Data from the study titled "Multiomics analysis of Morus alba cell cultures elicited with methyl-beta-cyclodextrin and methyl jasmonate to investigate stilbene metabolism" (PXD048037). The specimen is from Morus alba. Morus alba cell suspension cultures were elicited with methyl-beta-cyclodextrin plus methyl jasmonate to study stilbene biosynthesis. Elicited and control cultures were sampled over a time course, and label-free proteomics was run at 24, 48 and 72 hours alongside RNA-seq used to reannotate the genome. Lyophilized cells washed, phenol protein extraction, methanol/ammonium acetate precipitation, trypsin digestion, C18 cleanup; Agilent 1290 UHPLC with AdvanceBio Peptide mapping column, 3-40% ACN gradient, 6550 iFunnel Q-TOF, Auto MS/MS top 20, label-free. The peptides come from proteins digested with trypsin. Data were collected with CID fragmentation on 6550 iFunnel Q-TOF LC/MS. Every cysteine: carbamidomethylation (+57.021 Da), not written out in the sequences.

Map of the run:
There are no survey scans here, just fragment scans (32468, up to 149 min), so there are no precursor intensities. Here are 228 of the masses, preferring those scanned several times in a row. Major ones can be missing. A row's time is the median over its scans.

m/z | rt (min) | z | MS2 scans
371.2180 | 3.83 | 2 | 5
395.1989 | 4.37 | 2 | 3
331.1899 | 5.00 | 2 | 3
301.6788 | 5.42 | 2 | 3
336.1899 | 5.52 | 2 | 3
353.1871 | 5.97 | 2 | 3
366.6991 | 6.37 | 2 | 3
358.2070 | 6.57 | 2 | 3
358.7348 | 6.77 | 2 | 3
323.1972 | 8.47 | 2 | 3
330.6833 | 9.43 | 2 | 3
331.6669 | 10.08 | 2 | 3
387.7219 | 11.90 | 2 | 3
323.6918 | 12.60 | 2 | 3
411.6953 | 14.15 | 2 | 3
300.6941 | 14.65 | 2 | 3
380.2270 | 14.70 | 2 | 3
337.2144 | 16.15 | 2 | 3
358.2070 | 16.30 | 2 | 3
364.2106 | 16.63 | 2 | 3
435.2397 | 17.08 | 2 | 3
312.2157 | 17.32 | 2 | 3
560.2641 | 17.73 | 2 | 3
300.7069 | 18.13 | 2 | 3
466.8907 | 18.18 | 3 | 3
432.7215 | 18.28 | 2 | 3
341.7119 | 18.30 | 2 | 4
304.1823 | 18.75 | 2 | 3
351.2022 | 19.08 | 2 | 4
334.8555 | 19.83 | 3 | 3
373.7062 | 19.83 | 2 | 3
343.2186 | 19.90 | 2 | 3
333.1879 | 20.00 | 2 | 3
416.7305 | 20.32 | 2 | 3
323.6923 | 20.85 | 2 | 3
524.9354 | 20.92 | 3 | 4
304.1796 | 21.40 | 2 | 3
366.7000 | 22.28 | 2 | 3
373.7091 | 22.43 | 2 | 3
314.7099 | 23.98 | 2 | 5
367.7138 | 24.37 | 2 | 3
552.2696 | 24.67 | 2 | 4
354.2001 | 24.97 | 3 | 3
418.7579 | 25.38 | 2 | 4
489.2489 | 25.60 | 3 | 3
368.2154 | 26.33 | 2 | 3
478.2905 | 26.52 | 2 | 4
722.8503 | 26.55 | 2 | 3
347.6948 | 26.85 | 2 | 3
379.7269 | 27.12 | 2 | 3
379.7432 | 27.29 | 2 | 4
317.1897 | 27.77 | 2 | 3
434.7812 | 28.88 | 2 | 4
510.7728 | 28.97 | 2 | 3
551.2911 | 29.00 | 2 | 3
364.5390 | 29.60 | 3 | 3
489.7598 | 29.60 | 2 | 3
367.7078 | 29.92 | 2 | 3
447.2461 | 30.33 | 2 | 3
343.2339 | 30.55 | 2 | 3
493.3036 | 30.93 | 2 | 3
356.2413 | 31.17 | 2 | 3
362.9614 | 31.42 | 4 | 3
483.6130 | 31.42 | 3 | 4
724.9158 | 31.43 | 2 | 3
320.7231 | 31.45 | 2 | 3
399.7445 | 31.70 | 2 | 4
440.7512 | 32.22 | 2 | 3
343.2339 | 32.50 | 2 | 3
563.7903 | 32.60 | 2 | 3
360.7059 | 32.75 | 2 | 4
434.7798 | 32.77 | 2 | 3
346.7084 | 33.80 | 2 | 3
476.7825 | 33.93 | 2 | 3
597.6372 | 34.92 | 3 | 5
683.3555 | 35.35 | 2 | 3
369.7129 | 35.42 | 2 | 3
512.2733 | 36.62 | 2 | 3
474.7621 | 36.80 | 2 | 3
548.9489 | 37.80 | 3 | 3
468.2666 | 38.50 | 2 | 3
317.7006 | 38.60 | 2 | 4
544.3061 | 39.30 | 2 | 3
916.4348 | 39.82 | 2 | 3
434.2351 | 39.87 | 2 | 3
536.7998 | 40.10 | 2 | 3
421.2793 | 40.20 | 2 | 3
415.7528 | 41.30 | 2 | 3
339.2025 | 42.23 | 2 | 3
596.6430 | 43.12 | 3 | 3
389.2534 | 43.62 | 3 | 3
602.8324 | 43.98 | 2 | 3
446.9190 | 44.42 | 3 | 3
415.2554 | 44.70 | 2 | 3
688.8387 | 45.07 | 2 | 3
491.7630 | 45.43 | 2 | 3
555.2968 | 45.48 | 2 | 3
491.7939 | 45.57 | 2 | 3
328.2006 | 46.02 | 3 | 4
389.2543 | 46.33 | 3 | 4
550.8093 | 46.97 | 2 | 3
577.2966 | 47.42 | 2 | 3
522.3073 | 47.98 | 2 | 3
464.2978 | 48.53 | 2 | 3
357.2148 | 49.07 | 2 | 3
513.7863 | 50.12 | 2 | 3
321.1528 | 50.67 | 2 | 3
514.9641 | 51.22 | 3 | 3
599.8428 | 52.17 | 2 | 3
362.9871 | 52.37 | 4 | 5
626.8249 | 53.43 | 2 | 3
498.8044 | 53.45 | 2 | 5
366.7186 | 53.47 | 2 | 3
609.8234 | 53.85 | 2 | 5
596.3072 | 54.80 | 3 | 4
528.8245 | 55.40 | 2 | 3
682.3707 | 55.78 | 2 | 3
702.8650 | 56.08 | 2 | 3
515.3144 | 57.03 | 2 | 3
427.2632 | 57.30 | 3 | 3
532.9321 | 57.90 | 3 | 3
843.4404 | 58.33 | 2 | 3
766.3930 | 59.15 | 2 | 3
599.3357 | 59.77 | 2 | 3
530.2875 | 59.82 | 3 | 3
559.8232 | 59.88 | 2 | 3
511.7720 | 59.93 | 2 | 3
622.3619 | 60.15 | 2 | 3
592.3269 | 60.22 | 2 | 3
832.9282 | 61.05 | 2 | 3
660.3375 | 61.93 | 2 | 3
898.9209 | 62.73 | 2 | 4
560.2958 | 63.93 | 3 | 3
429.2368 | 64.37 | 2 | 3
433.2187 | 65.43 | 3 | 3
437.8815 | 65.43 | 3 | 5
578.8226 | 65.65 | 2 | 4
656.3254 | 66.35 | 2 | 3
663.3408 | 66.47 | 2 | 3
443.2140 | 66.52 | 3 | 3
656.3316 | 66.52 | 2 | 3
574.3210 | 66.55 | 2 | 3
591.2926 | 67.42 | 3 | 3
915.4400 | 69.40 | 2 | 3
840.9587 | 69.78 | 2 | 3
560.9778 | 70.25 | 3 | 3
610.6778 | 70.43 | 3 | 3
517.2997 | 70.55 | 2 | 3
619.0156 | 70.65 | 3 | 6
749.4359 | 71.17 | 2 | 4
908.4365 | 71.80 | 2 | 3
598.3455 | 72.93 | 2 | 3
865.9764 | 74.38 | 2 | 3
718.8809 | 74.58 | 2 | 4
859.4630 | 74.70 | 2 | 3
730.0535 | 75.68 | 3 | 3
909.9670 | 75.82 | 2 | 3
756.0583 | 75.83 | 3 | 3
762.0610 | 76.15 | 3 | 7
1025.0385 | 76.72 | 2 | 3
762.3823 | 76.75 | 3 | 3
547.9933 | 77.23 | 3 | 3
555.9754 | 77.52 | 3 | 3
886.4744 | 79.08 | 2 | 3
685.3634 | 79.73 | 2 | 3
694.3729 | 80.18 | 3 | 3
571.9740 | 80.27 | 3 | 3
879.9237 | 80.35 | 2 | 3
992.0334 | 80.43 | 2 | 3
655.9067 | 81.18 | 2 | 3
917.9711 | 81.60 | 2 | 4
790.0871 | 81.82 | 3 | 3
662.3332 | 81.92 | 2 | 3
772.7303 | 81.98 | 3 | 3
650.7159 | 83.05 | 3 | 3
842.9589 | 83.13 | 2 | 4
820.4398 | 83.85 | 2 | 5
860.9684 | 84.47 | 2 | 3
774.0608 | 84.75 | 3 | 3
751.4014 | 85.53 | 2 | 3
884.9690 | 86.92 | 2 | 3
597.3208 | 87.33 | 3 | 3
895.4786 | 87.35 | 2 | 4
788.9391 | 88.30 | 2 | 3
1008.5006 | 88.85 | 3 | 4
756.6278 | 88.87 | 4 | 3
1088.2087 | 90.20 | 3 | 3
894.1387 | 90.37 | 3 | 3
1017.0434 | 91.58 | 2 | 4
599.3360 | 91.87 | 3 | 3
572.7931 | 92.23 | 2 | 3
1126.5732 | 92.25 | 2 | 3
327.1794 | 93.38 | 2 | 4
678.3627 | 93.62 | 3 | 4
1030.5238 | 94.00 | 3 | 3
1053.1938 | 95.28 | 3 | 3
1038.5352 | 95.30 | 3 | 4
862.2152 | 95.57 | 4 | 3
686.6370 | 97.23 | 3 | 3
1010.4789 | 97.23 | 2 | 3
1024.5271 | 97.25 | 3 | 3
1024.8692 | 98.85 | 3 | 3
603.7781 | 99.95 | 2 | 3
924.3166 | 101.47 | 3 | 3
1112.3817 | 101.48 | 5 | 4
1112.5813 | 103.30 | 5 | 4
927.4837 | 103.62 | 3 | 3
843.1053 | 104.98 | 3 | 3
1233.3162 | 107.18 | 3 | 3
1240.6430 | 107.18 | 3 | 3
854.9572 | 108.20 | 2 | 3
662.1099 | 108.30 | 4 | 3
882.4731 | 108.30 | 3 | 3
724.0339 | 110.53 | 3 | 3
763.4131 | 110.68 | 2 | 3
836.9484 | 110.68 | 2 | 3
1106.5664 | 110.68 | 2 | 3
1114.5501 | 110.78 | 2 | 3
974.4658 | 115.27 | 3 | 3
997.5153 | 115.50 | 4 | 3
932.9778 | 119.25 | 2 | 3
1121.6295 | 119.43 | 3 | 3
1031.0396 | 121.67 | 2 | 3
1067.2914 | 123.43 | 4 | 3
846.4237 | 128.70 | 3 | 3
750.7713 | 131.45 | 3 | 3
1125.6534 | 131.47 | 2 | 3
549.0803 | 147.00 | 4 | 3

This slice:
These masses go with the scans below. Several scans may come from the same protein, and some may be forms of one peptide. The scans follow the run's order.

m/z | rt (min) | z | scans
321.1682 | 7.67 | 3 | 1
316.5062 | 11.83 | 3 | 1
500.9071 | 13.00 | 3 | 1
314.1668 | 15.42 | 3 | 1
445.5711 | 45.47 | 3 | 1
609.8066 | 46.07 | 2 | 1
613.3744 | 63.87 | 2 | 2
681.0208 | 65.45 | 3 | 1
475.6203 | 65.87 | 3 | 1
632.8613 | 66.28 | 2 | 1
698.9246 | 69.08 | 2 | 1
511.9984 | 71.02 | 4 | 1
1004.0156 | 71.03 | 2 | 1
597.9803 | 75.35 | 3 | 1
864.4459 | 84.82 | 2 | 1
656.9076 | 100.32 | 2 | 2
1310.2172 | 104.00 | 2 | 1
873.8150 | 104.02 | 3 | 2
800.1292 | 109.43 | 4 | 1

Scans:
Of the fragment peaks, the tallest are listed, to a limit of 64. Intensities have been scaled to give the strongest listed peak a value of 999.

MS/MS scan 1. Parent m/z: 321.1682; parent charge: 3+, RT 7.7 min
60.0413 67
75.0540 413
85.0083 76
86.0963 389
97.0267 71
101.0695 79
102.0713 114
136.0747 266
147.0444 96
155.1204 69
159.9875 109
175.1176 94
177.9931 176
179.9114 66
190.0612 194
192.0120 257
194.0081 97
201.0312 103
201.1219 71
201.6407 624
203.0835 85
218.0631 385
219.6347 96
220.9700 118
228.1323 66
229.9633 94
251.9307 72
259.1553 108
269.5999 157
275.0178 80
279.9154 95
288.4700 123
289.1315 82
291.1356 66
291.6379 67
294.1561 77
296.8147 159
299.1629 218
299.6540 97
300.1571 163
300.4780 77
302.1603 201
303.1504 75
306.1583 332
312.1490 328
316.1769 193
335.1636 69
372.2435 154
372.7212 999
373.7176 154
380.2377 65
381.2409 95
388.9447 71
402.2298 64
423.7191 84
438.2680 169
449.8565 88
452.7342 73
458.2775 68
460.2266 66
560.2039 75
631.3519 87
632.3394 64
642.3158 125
Peaks accounted for: [(86.0963, "L/I immonium"), (175.1176, "y1"), (190.0612, "a2"), (201.6407, "y3++"), (218.0631, "b2"), (259.1553, "y4++"), (302.1603, "y7+++"), (303.1504, "a3"), (316.1769, "y5++"), (372.7212, "y6++"), (452.7342, "y7++"), (560.2039, "b5"), (631.3519, "y5")]
Sequence: GCINDVKR
Chance of being right: 99%

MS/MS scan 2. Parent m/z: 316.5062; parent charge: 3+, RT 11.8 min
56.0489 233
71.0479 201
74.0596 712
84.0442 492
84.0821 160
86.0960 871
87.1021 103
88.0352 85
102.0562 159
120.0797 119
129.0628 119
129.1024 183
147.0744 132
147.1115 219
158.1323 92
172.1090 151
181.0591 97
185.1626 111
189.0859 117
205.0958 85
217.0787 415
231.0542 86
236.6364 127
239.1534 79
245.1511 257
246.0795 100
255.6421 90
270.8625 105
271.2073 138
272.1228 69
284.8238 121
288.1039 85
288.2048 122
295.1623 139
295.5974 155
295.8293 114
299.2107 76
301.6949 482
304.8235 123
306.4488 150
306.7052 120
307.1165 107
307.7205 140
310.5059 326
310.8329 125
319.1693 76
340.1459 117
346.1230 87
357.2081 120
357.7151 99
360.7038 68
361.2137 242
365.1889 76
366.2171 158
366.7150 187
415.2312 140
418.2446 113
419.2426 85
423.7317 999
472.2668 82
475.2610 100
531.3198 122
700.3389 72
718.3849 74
Peaks accounted for: [(74.0596, "y1++"), (84.0442, "E-H2O immonium"), (86.0960, "L/I immonium"), (129.1024, "y1-H2O"), (147.1115, "y1"), (189.0859, "a2"), (217.0787, "b2"), (236.6364, "y4-NH3++"), (245.1511, "y4++"), (301.6949, "y5++"), (310.5059, "precursor-H2O+++"), (310.8329, "precursor-NH3+++"), (346.1230, "b3"), (357.2081, "y6-H2O++"), (366.2171, "y6++"), (423.7317, "y7++"), (472.2668, "y4-NH3")]
Sequence: TDEIKVDK
Chance of being right: 99%

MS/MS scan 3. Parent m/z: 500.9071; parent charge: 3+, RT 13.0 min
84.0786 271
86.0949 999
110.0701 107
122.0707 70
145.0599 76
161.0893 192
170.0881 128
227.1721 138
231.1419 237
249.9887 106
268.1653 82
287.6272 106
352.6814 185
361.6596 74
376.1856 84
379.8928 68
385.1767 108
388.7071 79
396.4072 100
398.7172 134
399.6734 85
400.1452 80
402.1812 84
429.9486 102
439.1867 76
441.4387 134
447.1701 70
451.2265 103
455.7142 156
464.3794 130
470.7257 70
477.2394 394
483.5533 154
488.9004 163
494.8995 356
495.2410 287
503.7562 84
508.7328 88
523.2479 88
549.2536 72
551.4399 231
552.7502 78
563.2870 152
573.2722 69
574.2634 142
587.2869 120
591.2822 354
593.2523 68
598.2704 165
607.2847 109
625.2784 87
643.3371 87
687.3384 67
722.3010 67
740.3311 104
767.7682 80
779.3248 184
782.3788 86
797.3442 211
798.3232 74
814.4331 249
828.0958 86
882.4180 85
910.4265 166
Peaks accounted for: [(86.0949, "L/I immonium"), (110.0701, "H immonium"), (145.0599, "SG internal"), (287.6272, "y5-NH3++"), (352.6814, "y6++"), (361.6596, "b7-H2O++"), (455.7142, "b9++"), (477.2394, "y4"), (494.8995, "precursor-H2O+++"), (508.7328, "y10-H2O++"), (552.7502, "y11-NH3++"), (573.2722, "y5-H2O"), (574.2634, "y5-NH3"), (591.2822, "y5"), (598.2704, "b12-NH3++"), (687.3384, "y6-NH3"), (722.3010, "b7-H2O"), (740.3311, "b7"), (779.3248, "b8-H2O"), (797.3442, "b8"), (910.4265, "b9")]
Sequence: EIHSGESGLNTSNR
Chance of being right: 90%

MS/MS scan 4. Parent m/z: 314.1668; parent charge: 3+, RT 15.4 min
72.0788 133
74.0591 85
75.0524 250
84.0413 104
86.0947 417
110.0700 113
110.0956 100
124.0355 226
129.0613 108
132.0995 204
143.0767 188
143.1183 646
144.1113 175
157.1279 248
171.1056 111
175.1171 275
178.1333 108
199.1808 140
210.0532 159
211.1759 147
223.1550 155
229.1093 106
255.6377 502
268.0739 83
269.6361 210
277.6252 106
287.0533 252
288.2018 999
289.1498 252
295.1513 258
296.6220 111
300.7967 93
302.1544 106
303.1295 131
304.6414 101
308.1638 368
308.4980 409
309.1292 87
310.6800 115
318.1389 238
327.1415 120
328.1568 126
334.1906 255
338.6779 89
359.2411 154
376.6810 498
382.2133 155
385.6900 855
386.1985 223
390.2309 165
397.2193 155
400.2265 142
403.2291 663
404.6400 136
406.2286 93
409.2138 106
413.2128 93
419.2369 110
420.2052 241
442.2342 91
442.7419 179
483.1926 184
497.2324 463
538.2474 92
Peaks accounted for: [(74.0591, "T immonium"), (86.0947, "L/I immonium"), (110.0700, "H immonium"), (143.1183, "a2"), (175.1171, "y1"), (269.6361, "b5++"), (288.2018, "y2"), (308.1638, "precursor-H2O+++"), (308.4980, "precursor-H2O+++ iso1"), (318.1389, "b6-H2O++"), (376.6810, "y6-H2O++"), (385.6900, "y6++"), (386.1985, "y3-NH3"), (403.2291, "y3"), (409.2138, "b4"), (442.2342, "y7++")]
Sequence: GIHTEDLR
Chance of being right: 99%

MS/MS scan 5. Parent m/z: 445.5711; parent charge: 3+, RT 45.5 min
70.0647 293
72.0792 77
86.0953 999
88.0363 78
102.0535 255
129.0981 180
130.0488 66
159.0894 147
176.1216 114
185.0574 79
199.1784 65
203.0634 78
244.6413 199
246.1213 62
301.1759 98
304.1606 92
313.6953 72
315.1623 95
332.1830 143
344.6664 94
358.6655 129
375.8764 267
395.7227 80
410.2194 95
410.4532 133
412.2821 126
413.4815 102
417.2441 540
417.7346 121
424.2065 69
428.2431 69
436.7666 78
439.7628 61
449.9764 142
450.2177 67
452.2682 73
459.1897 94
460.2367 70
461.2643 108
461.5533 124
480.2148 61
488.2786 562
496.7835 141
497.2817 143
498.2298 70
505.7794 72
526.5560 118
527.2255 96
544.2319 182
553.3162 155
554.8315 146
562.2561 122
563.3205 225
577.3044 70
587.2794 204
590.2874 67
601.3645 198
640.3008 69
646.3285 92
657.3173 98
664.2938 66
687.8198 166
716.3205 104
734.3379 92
Peaks accounted for: [(86.0953, "L/I immonium"), (102.0535, "a1"), (244.6413, "y4++"), (304.1606, "y2"), (358.6655, "b6-H2O++"), (417.2441, "y3"), (424.2065, "b7++"), (488.2786, "y4"), (587.2794, "b5-H2O"), (601.3645, "y5"), (716.3205, "b6-H2O"), (734.3379, "b6")]
Sequence: EKFEAELALER
Chance of being right: 90%

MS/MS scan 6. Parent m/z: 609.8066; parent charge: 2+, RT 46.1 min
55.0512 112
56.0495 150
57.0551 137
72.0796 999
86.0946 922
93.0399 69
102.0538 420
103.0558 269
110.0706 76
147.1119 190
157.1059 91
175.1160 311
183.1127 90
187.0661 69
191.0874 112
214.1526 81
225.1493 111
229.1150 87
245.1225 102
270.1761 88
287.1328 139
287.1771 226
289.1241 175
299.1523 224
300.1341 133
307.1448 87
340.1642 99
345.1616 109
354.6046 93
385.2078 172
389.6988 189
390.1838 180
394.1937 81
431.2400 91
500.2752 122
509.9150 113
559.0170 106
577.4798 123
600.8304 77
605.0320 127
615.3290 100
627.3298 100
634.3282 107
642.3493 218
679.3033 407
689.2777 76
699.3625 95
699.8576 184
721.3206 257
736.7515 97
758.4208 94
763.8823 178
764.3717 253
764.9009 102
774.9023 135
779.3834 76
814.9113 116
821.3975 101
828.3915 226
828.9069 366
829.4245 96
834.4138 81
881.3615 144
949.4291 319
Peaks accounted for: [(72.0796, "V immonium"), (86.0946, "L/I immonium"), (102.0538, "E immonium"), (147.1119, "y1"), (270.1761, "b3"), (307.1448, "y2"), (385.2078, "b4"), (627.3298, "b6"), (721.3206, "y6"), (834.4138, "y7"), (949.4291, "y8")]
Sequence: VGIDLEEGVCK
Chance of being right: 99%

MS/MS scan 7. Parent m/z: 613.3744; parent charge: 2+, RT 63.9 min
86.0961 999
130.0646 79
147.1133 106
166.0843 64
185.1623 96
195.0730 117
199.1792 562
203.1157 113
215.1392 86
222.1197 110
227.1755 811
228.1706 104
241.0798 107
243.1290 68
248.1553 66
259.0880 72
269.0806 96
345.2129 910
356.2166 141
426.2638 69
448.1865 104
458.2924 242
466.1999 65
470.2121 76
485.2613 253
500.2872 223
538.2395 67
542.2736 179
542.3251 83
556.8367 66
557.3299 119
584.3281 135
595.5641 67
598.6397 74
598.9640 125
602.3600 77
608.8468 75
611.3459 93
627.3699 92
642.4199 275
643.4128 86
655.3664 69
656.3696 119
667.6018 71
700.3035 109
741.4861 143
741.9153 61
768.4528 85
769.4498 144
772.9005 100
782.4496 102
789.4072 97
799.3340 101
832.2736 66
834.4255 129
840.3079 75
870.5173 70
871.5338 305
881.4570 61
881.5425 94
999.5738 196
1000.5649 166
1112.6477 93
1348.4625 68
Peaks accounted for: [(86.0961, "L/I immonium"), (147.1133, "y1"), (199.1792, "a2"), (227.1755, "b2"), (345.2129, "y3"), (356.2166, "b3"), (458.2924, "y4"), (485.2613, "b4"), (500.2872, "y9++"), (556.8367, "y10++"), (584.3281, "b5"), (627.3699, "a6"), (642.4199, "y6"), (655.3664, "b6"), (741.4861, "y7"), (768.4528, "b7"), (870.5173, "y8"), (881.5425, "b8"), (999.5738, "y9"), (1112.6477, "y10")]
Sequence: ILEEVALIPTK
Chance of being right: 99%

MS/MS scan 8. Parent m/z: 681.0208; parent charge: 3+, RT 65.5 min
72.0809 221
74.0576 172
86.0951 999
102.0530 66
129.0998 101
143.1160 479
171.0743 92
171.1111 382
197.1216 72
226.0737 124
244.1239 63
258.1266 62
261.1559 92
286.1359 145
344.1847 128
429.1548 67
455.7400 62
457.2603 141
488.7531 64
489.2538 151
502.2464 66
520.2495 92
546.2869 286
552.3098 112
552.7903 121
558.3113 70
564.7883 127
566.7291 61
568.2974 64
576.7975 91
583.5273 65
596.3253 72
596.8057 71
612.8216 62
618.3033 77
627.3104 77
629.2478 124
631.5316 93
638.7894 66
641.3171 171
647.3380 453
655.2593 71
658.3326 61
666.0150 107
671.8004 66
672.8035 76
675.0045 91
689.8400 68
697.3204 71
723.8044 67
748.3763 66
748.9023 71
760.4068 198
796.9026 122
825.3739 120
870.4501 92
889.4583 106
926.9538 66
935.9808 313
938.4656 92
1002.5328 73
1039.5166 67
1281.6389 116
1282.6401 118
Peaks accounted for: [(72.0809, "V immonium"), (86.0951, "L/I immonium"), (143.1160, "a2"), (171.1111, "b2"), (261.1559, "y2"), (286.1359, "b3"), (520.2495, "b10++"), (546.2869, "y5"), (552.3098, "y10++"), (576.7975, "b11++"), (641.3171, "b12++"), (647.3380, "y6"), (675.0045, "precursor-H2O+++"), (748.3763, "b14++"), (760.4068, "y7"), (825.3739, "b8"), (889.4583, "y8"), (926.9538, "y17-H2O++"), (935.9808, "y17++"), (938.4656, "b9"), (1002.5328, "y9"), (1039.5166, "b10"), (1281.6389, "b12"), (1282.6401, "b12 iso1")]
Sequence: AVDVSDHTITLELTGDLNK
Chance of being right: 99%

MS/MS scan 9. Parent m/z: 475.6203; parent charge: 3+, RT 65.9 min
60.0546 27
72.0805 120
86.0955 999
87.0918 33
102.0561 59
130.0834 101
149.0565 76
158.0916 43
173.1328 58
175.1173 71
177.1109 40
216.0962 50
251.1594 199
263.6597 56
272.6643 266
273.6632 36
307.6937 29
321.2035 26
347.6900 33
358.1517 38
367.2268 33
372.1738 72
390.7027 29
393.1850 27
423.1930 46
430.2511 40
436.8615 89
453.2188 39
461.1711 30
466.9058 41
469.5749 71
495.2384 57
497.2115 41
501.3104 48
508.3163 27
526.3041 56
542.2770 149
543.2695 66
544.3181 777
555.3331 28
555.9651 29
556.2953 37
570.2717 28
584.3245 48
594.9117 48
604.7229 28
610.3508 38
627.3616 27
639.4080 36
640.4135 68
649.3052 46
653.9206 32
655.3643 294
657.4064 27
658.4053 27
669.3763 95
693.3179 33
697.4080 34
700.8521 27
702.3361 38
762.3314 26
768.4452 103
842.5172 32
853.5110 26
Peaks accounted for: [(72.0805, "V immonium"), (86.0955, "L/I immonium"), (102.0561, "E immonium"), (158.0916, "y1-NH3"), (175.1173, "y1"), (263.6597, "y4-H2O++"), (272.6643, "y4++"), (372.1738, "LEE internal"), (526.3041, "y4-H2O"), (544.3181, "y4"), (584.3245, "b5"), (655.3643, "b6"), (657.4064, "y5"), (768.4452, "b7")]
Sequence: ILEEVALIPTK[+43.0058]R
Chance of being right: 40%

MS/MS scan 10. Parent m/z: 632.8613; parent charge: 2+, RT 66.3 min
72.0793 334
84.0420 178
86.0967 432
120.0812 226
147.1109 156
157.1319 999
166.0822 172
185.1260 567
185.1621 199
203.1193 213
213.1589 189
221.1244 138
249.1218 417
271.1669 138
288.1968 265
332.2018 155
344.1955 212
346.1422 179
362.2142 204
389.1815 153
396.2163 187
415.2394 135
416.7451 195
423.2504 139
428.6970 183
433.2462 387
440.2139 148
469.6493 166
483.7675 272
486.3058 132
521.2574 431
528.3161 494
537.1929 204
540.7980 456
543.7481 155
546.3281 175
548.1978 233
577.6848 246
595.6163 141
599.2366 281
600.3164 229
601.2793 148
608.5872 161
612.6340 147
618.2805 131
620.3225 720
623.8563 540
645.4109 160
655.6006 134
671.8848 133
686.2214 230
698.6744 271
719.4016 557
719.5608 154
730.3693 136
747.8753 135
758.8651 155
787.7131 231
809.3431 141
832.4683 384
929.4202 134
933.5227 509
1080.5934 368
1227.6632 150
Peaks accounted for: [(72.0793, "V immonium"), (86.0967, "L/I immonium"), (120.0812, "F immonium"), (147.1109, "y1"), (157.1319, "a2"), (185.1260, "b2"), (213.1589, "IV internal"), (249.1218, "FT internal"), (332.2018, "b3"), (415.2394, "b4-H2O"), (416.7451, "y8++"), (433.2462, "b4"), (521.2574, "y5"), (528.3161, "b5-H2O"), (540.7980, "y10++"), (546.3281, "b5"), (620.3225, "y6"), (623.8563, "precursor-H2O++"), (719.4016, "y7"), (832.4683, "y8"), (933.5227, "y9"), (1080.5934, "y10")]
Sequence: ALFTIVVSGTEK
Chance of being right: 99%

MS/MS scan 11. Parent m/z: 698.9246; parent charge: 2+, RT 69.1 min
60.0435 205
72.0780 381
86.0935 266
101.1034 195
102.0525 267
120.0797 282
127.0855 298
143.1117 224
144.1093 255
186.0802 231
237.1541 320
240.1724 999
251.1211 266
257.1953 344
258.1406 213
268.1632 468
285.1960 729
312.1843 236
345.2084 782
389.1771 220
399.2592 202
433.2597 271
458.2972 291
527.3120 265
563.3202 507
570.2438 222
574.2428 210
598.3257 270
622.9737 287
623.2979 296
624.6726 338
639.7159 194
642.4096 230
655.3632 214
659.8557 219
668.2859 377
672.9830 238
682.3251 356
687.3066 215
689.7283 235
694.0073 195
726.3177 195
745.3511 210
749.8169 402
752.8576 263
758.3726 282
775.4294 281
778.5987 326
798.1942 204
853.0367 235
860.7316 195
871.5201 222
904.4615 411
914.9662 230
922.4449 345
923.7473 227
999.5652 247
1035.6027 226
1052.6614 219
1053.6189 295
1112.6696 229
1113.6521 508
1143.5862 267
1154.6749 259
Against scan 7, the neutral mass is about 171.10 Da heavier. The peaks in common include scan 7's y3, y4, y6, y9 and y10. Shifted by that mass: scan 7's b3 to 527.3120 (b4 here).
Peaks accounted for: [(72.0780, "V immonium"), (86.0935, "L/I immonium"), (144.1093, "a1"), (257.1953, "a2"), (268.1632, "b2-NH3"), (285.1960, "b2"), (345.2084, "y3"), (458.2972, "y4"), (527.3120, "b4"), (642.4096, "y6"), (999.5652, "y9"), (1035.6027, "b9-NH3"), (1112.6696, "y10")]
Sequence: K[+43.0058]ILEEVALIPTK
Chance of being right: 90%

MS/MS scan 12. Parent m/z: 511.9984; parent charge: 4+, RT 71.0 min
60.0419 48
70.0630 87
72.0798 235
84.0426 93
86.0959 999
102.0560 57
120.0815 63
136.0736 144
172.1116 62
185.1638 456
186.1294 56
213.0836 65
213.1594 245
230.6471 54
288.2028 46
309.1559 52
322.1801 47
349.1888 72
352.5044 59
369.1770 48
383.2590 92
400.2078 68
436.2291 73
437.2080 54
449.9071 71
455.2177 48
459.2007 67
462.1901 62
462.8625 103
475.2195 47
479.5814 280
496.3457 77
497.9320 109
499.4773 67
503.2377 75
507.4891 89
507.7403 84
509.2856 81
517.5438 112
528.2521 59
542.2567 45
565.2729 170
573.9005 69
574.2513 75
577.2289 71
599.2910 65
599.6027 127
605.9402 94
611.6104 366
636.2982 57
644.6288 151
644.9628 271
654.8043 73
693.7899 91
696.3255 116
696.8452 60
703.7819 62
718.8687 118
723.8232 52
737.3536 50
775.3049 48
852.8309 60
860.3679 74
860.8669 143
Peaks accounted for: [(70.0630, "P immonium"), (72.0798, "V immonium"), (84.0426, "E-H2O immonium"), (86.0959, "L/I immonium"), (102.0560, "E immonium"), (120.0815, "F immonium"), (136.0736, "Y immonium"), (185.1638, "a2"), (213.1594, "b2"), (322.1801, "y2"), (369.1770, "y6++"), (383.2590, "b4"), (436.2291, "y3"), (496.3457, "b5"), (507.4891, "precursor-H2O++++"), (507.7403, "precursor-NH3++++"), (565.2729, "y4"), (636.2982, "y5"), (693.7899, "y12++"), (737.3536, "y6"), (775.3049, "y13++"), (860.3679, "y15++"), (860.8669, "y15++ iso1")]
Sequence: IVIGLYGDDVPQTAENFR and a calcium ion in place of two protons (+37.947 Da), position not fixed by the fragments
Chance of being right: 90%

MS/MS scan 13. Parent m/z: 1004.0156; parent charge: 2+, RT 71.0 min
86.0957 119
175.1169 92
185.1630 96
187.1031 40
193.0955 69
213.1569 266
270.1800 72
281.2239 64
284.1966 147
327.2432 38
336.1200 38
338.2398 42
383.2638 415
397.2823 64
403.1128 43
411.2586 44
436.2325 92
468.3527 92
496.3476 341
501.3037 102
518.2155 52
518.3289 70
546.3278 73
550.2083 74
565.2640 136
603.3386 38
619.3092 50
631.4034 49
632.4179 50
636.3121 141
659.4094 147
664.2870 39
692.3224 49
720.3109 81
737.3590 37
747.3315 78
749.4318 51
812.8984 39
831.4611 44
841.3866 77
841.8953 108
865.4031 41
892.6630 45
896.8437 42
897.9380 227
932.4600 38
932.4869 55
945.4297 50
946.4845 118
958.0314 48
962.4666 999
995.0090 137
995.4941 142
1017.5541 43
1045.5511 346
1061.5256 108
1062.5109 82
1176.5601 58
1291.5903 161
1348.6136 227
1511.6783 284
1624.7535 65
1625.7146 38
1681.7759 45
Against scan 12, this peptide measures about 37.95 Da lighter. Shared peaks include scan 12's b2, b4, b5, y3, y4, y5 and y6. Shifted by that mass, divided by the ion's charge: that scan's y15++ to 841.3866.
Peaks accounted for: [(86.0957, "L/I immonium"), (175.1169, "y1"), (185.1630, "a2"), (213.1569, "b2"), (270.1800, "VIG internal"), (284.1966, "IGL internal"), (336.1200, "YGD internal"), (383.2638, "b4"), (436.2325, "y3"), (468.3527, "a5"), (496.3476, "b5"), (565.2640, "y4"), (636.3121, "y5"), (659.4094, "b6"), (737.3590, "y6"), (747.3315, "y13-H2O++"), (812.8984, "y14++"), (831.4611, "b8"), (841.3866, "y15++"), (841.8953, "y15++ iso1"), (865.4031, "y7"), (897.9380, "y16++"), (945.4297, "y8-NH3"), (946.4845, "b9"), (962.4666, "y8"), (995.0090, "precursor-H2O++"), (995.4941, "precursor-NH3++"), (1017.5541, "a10"), (1045.5511, "b10"), (1061.5256, "y9"), (1176.5601, "y10"), (1291.5903, "y11"), (1348.6136, "y12"), (1511.6783, "y13"), (1624.7535, "y14"), (1681.7759, "y15")]
Sequence: IVIGLYGDDVPQTAENFR
Chance of being right: 99%

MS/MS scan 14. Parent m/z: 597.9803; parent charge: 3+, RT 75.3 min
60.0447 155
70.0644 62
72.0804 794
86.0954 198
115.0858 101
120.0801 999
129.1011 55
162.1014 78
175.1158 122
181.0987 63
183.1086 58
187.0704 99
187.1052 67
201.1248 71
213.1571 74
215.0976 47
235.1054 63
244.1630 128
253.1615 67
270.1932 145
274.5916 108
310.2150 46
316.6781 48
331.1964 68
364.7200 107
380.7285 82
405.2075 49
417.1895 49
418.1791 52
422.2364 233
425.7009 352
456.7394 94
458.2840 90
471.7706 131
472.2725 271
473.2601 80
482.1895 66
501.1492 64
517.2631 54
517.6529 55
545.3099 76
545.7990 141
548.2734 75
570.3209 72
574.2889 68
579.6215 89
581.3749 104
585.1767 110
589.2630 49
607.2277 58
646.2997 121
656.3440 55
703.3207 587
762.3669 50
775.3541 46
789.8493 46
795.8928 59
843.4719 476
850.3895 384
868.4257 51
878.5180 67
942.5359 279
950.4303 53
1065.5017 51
Peaks accounted for: [(60.0447, "S immonium"), (70.0644, "P immonium"), (72.0804, "V immonium"), (86.0954, "L/I immonium"), (120.0801, "F immonium"), (129.1011, "y1-H2O"), (187.0704, "GE internal"), (244.1630, "y2"), (253.1615, "b2-NH3"), (270.1932, "b2"), (331.1964, "y3"), (364.7200, "b6++"), (417.1895, "y8-NH3++"), (422.2364, "b7++"), (425.7009, "y8++"), (471.7706, "b8++"), (517.2631, "y5"), (545.3099, "b9++"), (581.3749, "b5"), (646.2997, "y6"), (703.3207, "y7"), (843.4719, "b7"), (850.3895, "y8"), (942.5359, "b8")]
Sequence: LRPTLFDVFGEDASPK
Chance of being right: 99%

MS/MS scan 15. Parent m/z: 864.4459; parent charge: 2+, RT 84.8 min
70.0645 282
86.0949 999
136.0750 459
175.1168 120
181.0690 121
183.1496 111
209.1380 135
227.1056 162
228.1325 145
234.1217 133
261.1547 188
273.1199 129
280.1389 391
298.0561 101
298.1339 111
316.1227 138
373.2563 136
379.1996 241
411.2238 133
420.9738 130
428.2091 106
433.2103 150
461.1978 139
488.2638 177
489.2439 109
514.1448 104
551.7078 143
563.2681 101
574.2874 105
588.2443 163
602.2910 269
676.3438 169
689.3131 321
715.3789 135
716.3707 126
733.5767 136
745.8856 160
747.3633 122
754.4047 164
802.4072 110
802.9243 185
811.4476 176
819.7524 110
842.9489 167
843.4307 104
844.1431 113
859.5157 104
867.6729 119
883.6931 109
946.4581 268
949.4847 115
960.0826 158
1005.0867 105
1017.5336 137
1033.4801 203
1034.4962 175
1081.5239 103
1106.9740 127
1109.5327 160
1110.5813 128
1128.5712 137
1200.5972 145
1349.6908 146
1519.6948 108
Peaks accounted for: [(86.0949, "L/I immonium"), (175.1168, "y1"), (181.0690, "b1"), (280.1389, "b2"), (373.2563, "y3"), (379.1996, "b3"), (602.2910, "y5-NH3"), (676.3438, "y6"), (716.3707, "y13-NH3++"), (1017.5336, "y9"), (1128.5712, "y10-NH3"), (1349.6908, "y12")]
Sequence: [+43.0058]-HVVFGQVLEGMDVVR
Chance of being right: 85%

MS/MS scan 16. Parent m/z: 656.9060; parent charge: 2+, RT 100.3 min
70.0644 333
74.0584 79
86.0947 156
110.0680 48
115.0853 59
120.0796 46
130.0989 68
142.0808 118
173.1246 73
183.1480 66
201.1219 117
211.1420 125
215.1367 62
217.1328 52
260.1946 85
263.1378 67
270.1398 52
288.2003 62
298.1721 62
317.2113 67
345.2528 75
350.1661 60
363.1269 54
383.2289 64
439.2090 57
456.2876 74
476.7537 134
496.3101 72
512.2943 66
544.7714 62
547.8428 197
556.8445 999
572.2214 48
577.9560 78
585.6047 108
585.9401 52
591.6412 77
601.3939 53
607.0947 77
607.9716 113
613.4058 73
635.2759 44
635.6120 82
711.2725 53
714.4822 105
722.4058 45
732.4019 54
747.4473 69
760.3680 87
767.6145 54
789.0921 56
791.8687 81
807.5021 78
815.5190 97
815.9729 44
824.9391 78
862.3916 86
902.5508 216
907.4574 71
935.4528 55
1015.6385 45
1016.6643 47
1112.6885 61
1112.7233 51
Peaks accounted for: [(70.0644, "P immonium"), (74.0584, "T immonium"), (86.0947, "L/I immonium"), (173.1246, "a2"), (183.1480, "LP-CO internal"), (201.1219, "b2"), (211.1420, "LP internal"), (215.1367, "TL internal"), (260.1946, "y2"), (298.1721, "b3"), (547.8428, "y10-H2O++"), (556.8445, "y10++"), (601.3939, "y5"), (714.4822, "y6"), (807.5021, "b8-H2O"), (815.5190, "y7"), (902.5508, "y8"), (1015.6385, "y9"), (1112.6885, "y10")]
Sequence: SLPLSTLIEVLK
Chance of being right: 99%

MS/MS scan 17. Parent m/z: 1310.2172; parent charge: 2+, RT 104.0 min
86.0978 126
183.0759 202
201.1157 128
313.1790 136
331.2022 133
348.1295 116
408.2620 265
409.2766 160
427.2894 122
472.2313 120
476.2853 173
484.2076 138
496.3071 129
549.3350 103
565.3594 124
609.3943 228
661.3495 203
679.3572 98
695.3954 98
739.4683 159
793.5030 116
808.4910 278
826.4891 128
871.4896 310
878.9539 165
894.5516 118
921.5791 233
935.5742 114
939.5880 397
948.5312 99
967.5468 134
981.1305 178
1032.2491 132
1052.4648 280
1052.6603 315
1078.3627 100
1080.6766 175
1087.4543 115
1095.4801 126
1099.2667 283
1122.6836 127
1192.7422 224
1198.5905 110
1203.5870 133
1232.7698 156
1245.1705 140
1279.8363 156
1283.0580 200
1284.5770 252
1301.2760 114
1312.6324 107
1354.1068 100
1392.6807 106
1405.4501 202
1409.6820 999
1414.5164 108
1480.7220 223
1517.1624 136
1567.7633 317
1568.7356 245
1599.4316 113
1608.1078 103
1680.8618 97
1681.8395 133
Peaks accounted for: [(86.0978, "L/I immonium"), (409.2766, "b4-H2O"), (427.2894, "b4"), (496.3071, "b5-H2O"), (609.3943, "b6-H2O"), (661.3495, "y6"), (808.4910, "b8-H2O"), (826.4891, "b8"), (871.4896, "y8"), (921.5791, "b9-H2O"), (939.5880, "b9"), (1052.6603, "b10"), (1122.6836, "b11-NH3"), (1192.7422, "b12-H2O"), (1198.5905, "y11"), (1312.6324, "y12"), (1392.6807, "y13-NH3"), (1409.6820, "y13"), (1480.7220, "y14"), (1567.7633, "y15"), (1680.8618, "y16")]
Sequence: TVLLSIQALLSAPNPDDPLSENIAK
Chance of being right: 90%

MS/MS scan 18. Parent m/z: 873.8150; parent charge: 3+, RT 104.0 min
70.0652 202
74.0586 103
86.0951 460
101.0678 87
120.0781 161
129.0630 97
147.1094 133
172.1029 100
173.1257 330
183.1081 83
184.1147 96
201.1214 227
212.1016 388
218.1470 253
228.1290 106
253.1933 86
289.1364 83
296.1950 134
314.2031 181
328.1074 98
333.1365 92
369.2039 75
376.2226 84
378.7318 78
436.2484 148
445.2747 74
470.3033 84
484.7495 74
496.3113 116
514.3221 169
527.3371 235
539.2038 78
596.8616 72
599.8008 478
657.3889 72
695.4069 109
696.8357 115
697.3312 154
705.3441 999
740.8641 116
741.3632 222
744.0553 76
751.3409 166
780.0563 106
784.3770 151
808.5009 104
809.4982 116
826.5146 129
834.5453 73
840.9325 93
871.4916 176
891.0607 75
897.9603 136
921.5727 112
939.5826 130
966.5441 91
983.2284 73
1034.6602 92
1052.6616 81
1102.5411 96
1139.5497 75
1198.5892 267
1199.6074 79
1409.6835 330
Same neutral mass as scan 17, at another charge and at about the same time. Recurring here: that scan's b9, b10, y8, y11 and y13.
Peaks accounted for: [(70.0652, "P immonium"), (74.0586, "y1++"), (86.0951, "L/I immonium"), (173.1257, "a2"), (201.1214, "b2"), (212.1016, "PN internal"), (218.1470, "y2"), (296.1950, "b3-H2O"), (314.2031, "b3"), (436.2484, "y8++"), (445.2747, "y4"), (484.7495, "y9-H2O++"), (496.3113, "b5-H2O"), (514.3221, "b5"), (539.2038, "PNPDD internal"), (599.8008, "y11++"), (696.8357, "y13-NH3++"), (697.3312, "y13-NH3++ iso1"), (705.3441, "y13++"), (740.8641, "y14++"), (784.3770, "y15++"), (808.5009, "b8-H2O"), (826.5146, "b8"), (840.9325, "y16++"), (871.4916, "y8"), (921.5727, "b9-H2O"), (939.5826, "b9"), (1034.6602, "b10-H2O"), (1052.6616, "b10"), (1198.5892, "y11"), (1409.6835, "y13")]
Sequence: TVLLSIQALLSAPNPDDPLSENIAK
Chance of being right: 99%

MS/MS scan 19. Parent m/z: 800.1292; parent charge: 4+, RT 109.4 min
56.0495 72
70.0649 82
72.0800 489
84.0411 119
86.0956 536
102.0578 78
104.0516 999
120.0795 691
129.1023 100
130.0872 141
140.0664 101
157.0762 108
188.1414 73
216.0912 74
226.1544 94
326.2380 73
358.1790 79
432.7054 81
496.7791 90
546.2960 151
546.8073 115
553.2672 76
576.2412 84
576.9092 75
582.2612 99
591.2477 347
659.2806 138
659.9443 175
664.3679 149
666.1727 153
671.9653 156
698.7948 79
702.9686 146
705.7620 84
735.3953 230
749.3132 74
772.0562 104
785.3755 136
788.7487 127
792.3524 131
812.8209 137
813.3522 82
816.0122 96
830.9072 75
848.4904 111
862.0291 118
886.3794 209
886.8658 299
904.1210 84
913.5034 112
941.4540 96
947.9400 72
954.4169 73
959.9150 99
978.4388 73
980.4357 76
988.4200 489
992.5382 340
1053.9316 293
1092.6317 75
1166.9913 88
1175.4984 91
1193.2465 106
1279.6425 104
Peaks accounted for: [(72.0800, "V immonium"), (86.0956, "L/I immonium"), (104.0516, "M immonium"), (120.0795, "F immonium"), (129.1023, "y1-H2O"), (130.0872, "y1-NH3"), (496.7791, "y9++"), (546.2960, "y10++"), (591.2477, "b19+++"), (659.2806, "b21+++"), (664.3679, "y5"), (702.9686, "b22+++"), (735.3953, "y6"), (830.9072, "y15++"), (848.4904, "y7"), (886.3794, "b19++"), (959.9150, "b20++"), (988.4200, "b21++"), (992.5382, "y9"), (1053.9316, "b22++"), (1166.9913, "b25-NH3++"), (1175.4984, "b25++"), (1279.6425, "y12")]
Sequence: LKHGGDDDRGNSGGGGGSFFGMVGSLAQEFLK
Chance of being right: 90%

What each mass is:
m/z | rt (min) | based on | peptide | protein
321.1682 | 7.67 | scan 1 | GCINDVKR | Peptidase C14 caspase domain-containing protein (W9QR00)
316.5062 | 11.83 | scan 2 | TDEIKVDK | 40S ribosomal protein S17-4 (W9S189)
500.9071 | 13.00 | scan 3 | EIHSGESGLNTSNR | RWD domain-containing protein 1 (W9QFF9)
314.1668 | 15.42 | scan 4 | GIHTEDLR | RWD domain-containing protein 1 (W9QFF9)
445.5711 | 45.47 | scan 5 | EKFEAELALER | RWD domain-containing protein 1 (W9QFF9)
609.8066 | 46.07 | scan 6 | VGIDLEEGVCK | CCT-theta (W9RAQ1)
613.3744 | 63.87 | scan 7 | ILEEVALIPTK | 40S ribosomal protein S17-4 (W9S189)
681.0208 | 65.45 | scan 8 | AVDVSDHTITLELTGDLNK | ACT domain-containing protein (W9S3U2)
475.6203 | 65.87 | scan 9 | ILEEVALIPTK[+43.0058]R (only a guess) | 40S ribosomal protein S17-4 (W9S189), if the peptide is right
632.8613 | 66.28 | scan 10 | ALFTIVVSGTEK | ACT domain-containing protein (W9S3U2)
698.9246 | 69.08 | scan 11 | K[+43.0058]ILEEVALIPTK | 40S ribosomal protein S17-4 (W9S189)
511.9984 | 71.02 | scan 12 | IVIGLYGDDVPQTAENFR with a calcium ion in place of two protons (+37.947 Da) (unlocalised) | Peptidyl-prolyl cis-trans isomerase (W9QW97)
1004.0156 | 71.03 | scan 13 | IVIGLYGDDVPQTAENFR | Peptidyl-prolyl cis-trans isomerase (W9QW97)
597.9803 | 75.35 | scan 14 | LRPTLFDVFGEDASPK | Peptidase C14 caspase domain-containing protein (W9QR00)
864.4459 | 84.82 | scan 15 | [+43.0058]-HVVFGQVLEGMDVVR | Peptidyl-prolyl cis-trans isomerase (W9QW97)
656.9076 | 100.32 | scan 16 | SLPLSTLIEVLK | Peptidase C14 caspase domain-containing protein (W9QR00)
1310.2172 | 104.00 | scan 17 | TVLLSIQALLSAPNPDDPLSENIAK | E2 ubiquitin-conjugating enzyme (W9RHZ4)
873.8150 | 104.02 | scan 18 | TVLLSIQALLSAPNPDDPLSENIAK | E2 ubiquitin-conjugating enzyme (W9RHZ4)
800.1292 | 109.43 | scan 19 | LKHGGDDDRGNSGGGGGSFFGMVGSLAQEFLK | Peptidase C14 caspase domain-containing protein (W9QR00)

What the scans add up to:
- Scans 1, 14, 16 and 19: 4 peptides of Peptidase C14 caspase domain-containing protein (L484_019225, W9QR00, Morus notabilis). These scans cover residues 21-28, 231-242, 255-270 and 282-313 of its 432 residues.
- Scans 2, 7 and 11: 3 peptides of 40S ribosomal protein S17-4 (L484_027227, W9S189, Morus notabilis). These scans cover residues 33-44 and 93-100 of its 174 residues. Scan 9 may belong here too.
- Scans 3, 4 and 5: 3 peptides of RWD domain-containing protein 1 (L484_008117, W9QFF9, Morus notabilis). These scans cover residues 414-427, 473-480 and 551-561 of its 643 residues.
- Scans 8 and 10: 2 peptides of ACT domain-containing protein (L484_011796, W9S3U2, Morus notabilis). These scans cover residues 136-147 and 450-468 of its 512 residues.
- Scans 12, 13 and 15: 2 peptides of Peptidyl-prolyl cis-trans isomerase (L484_017475, W9QW97, Morus notabilis). These scans cover residues 113-130 and 219-233 of its 261 residues.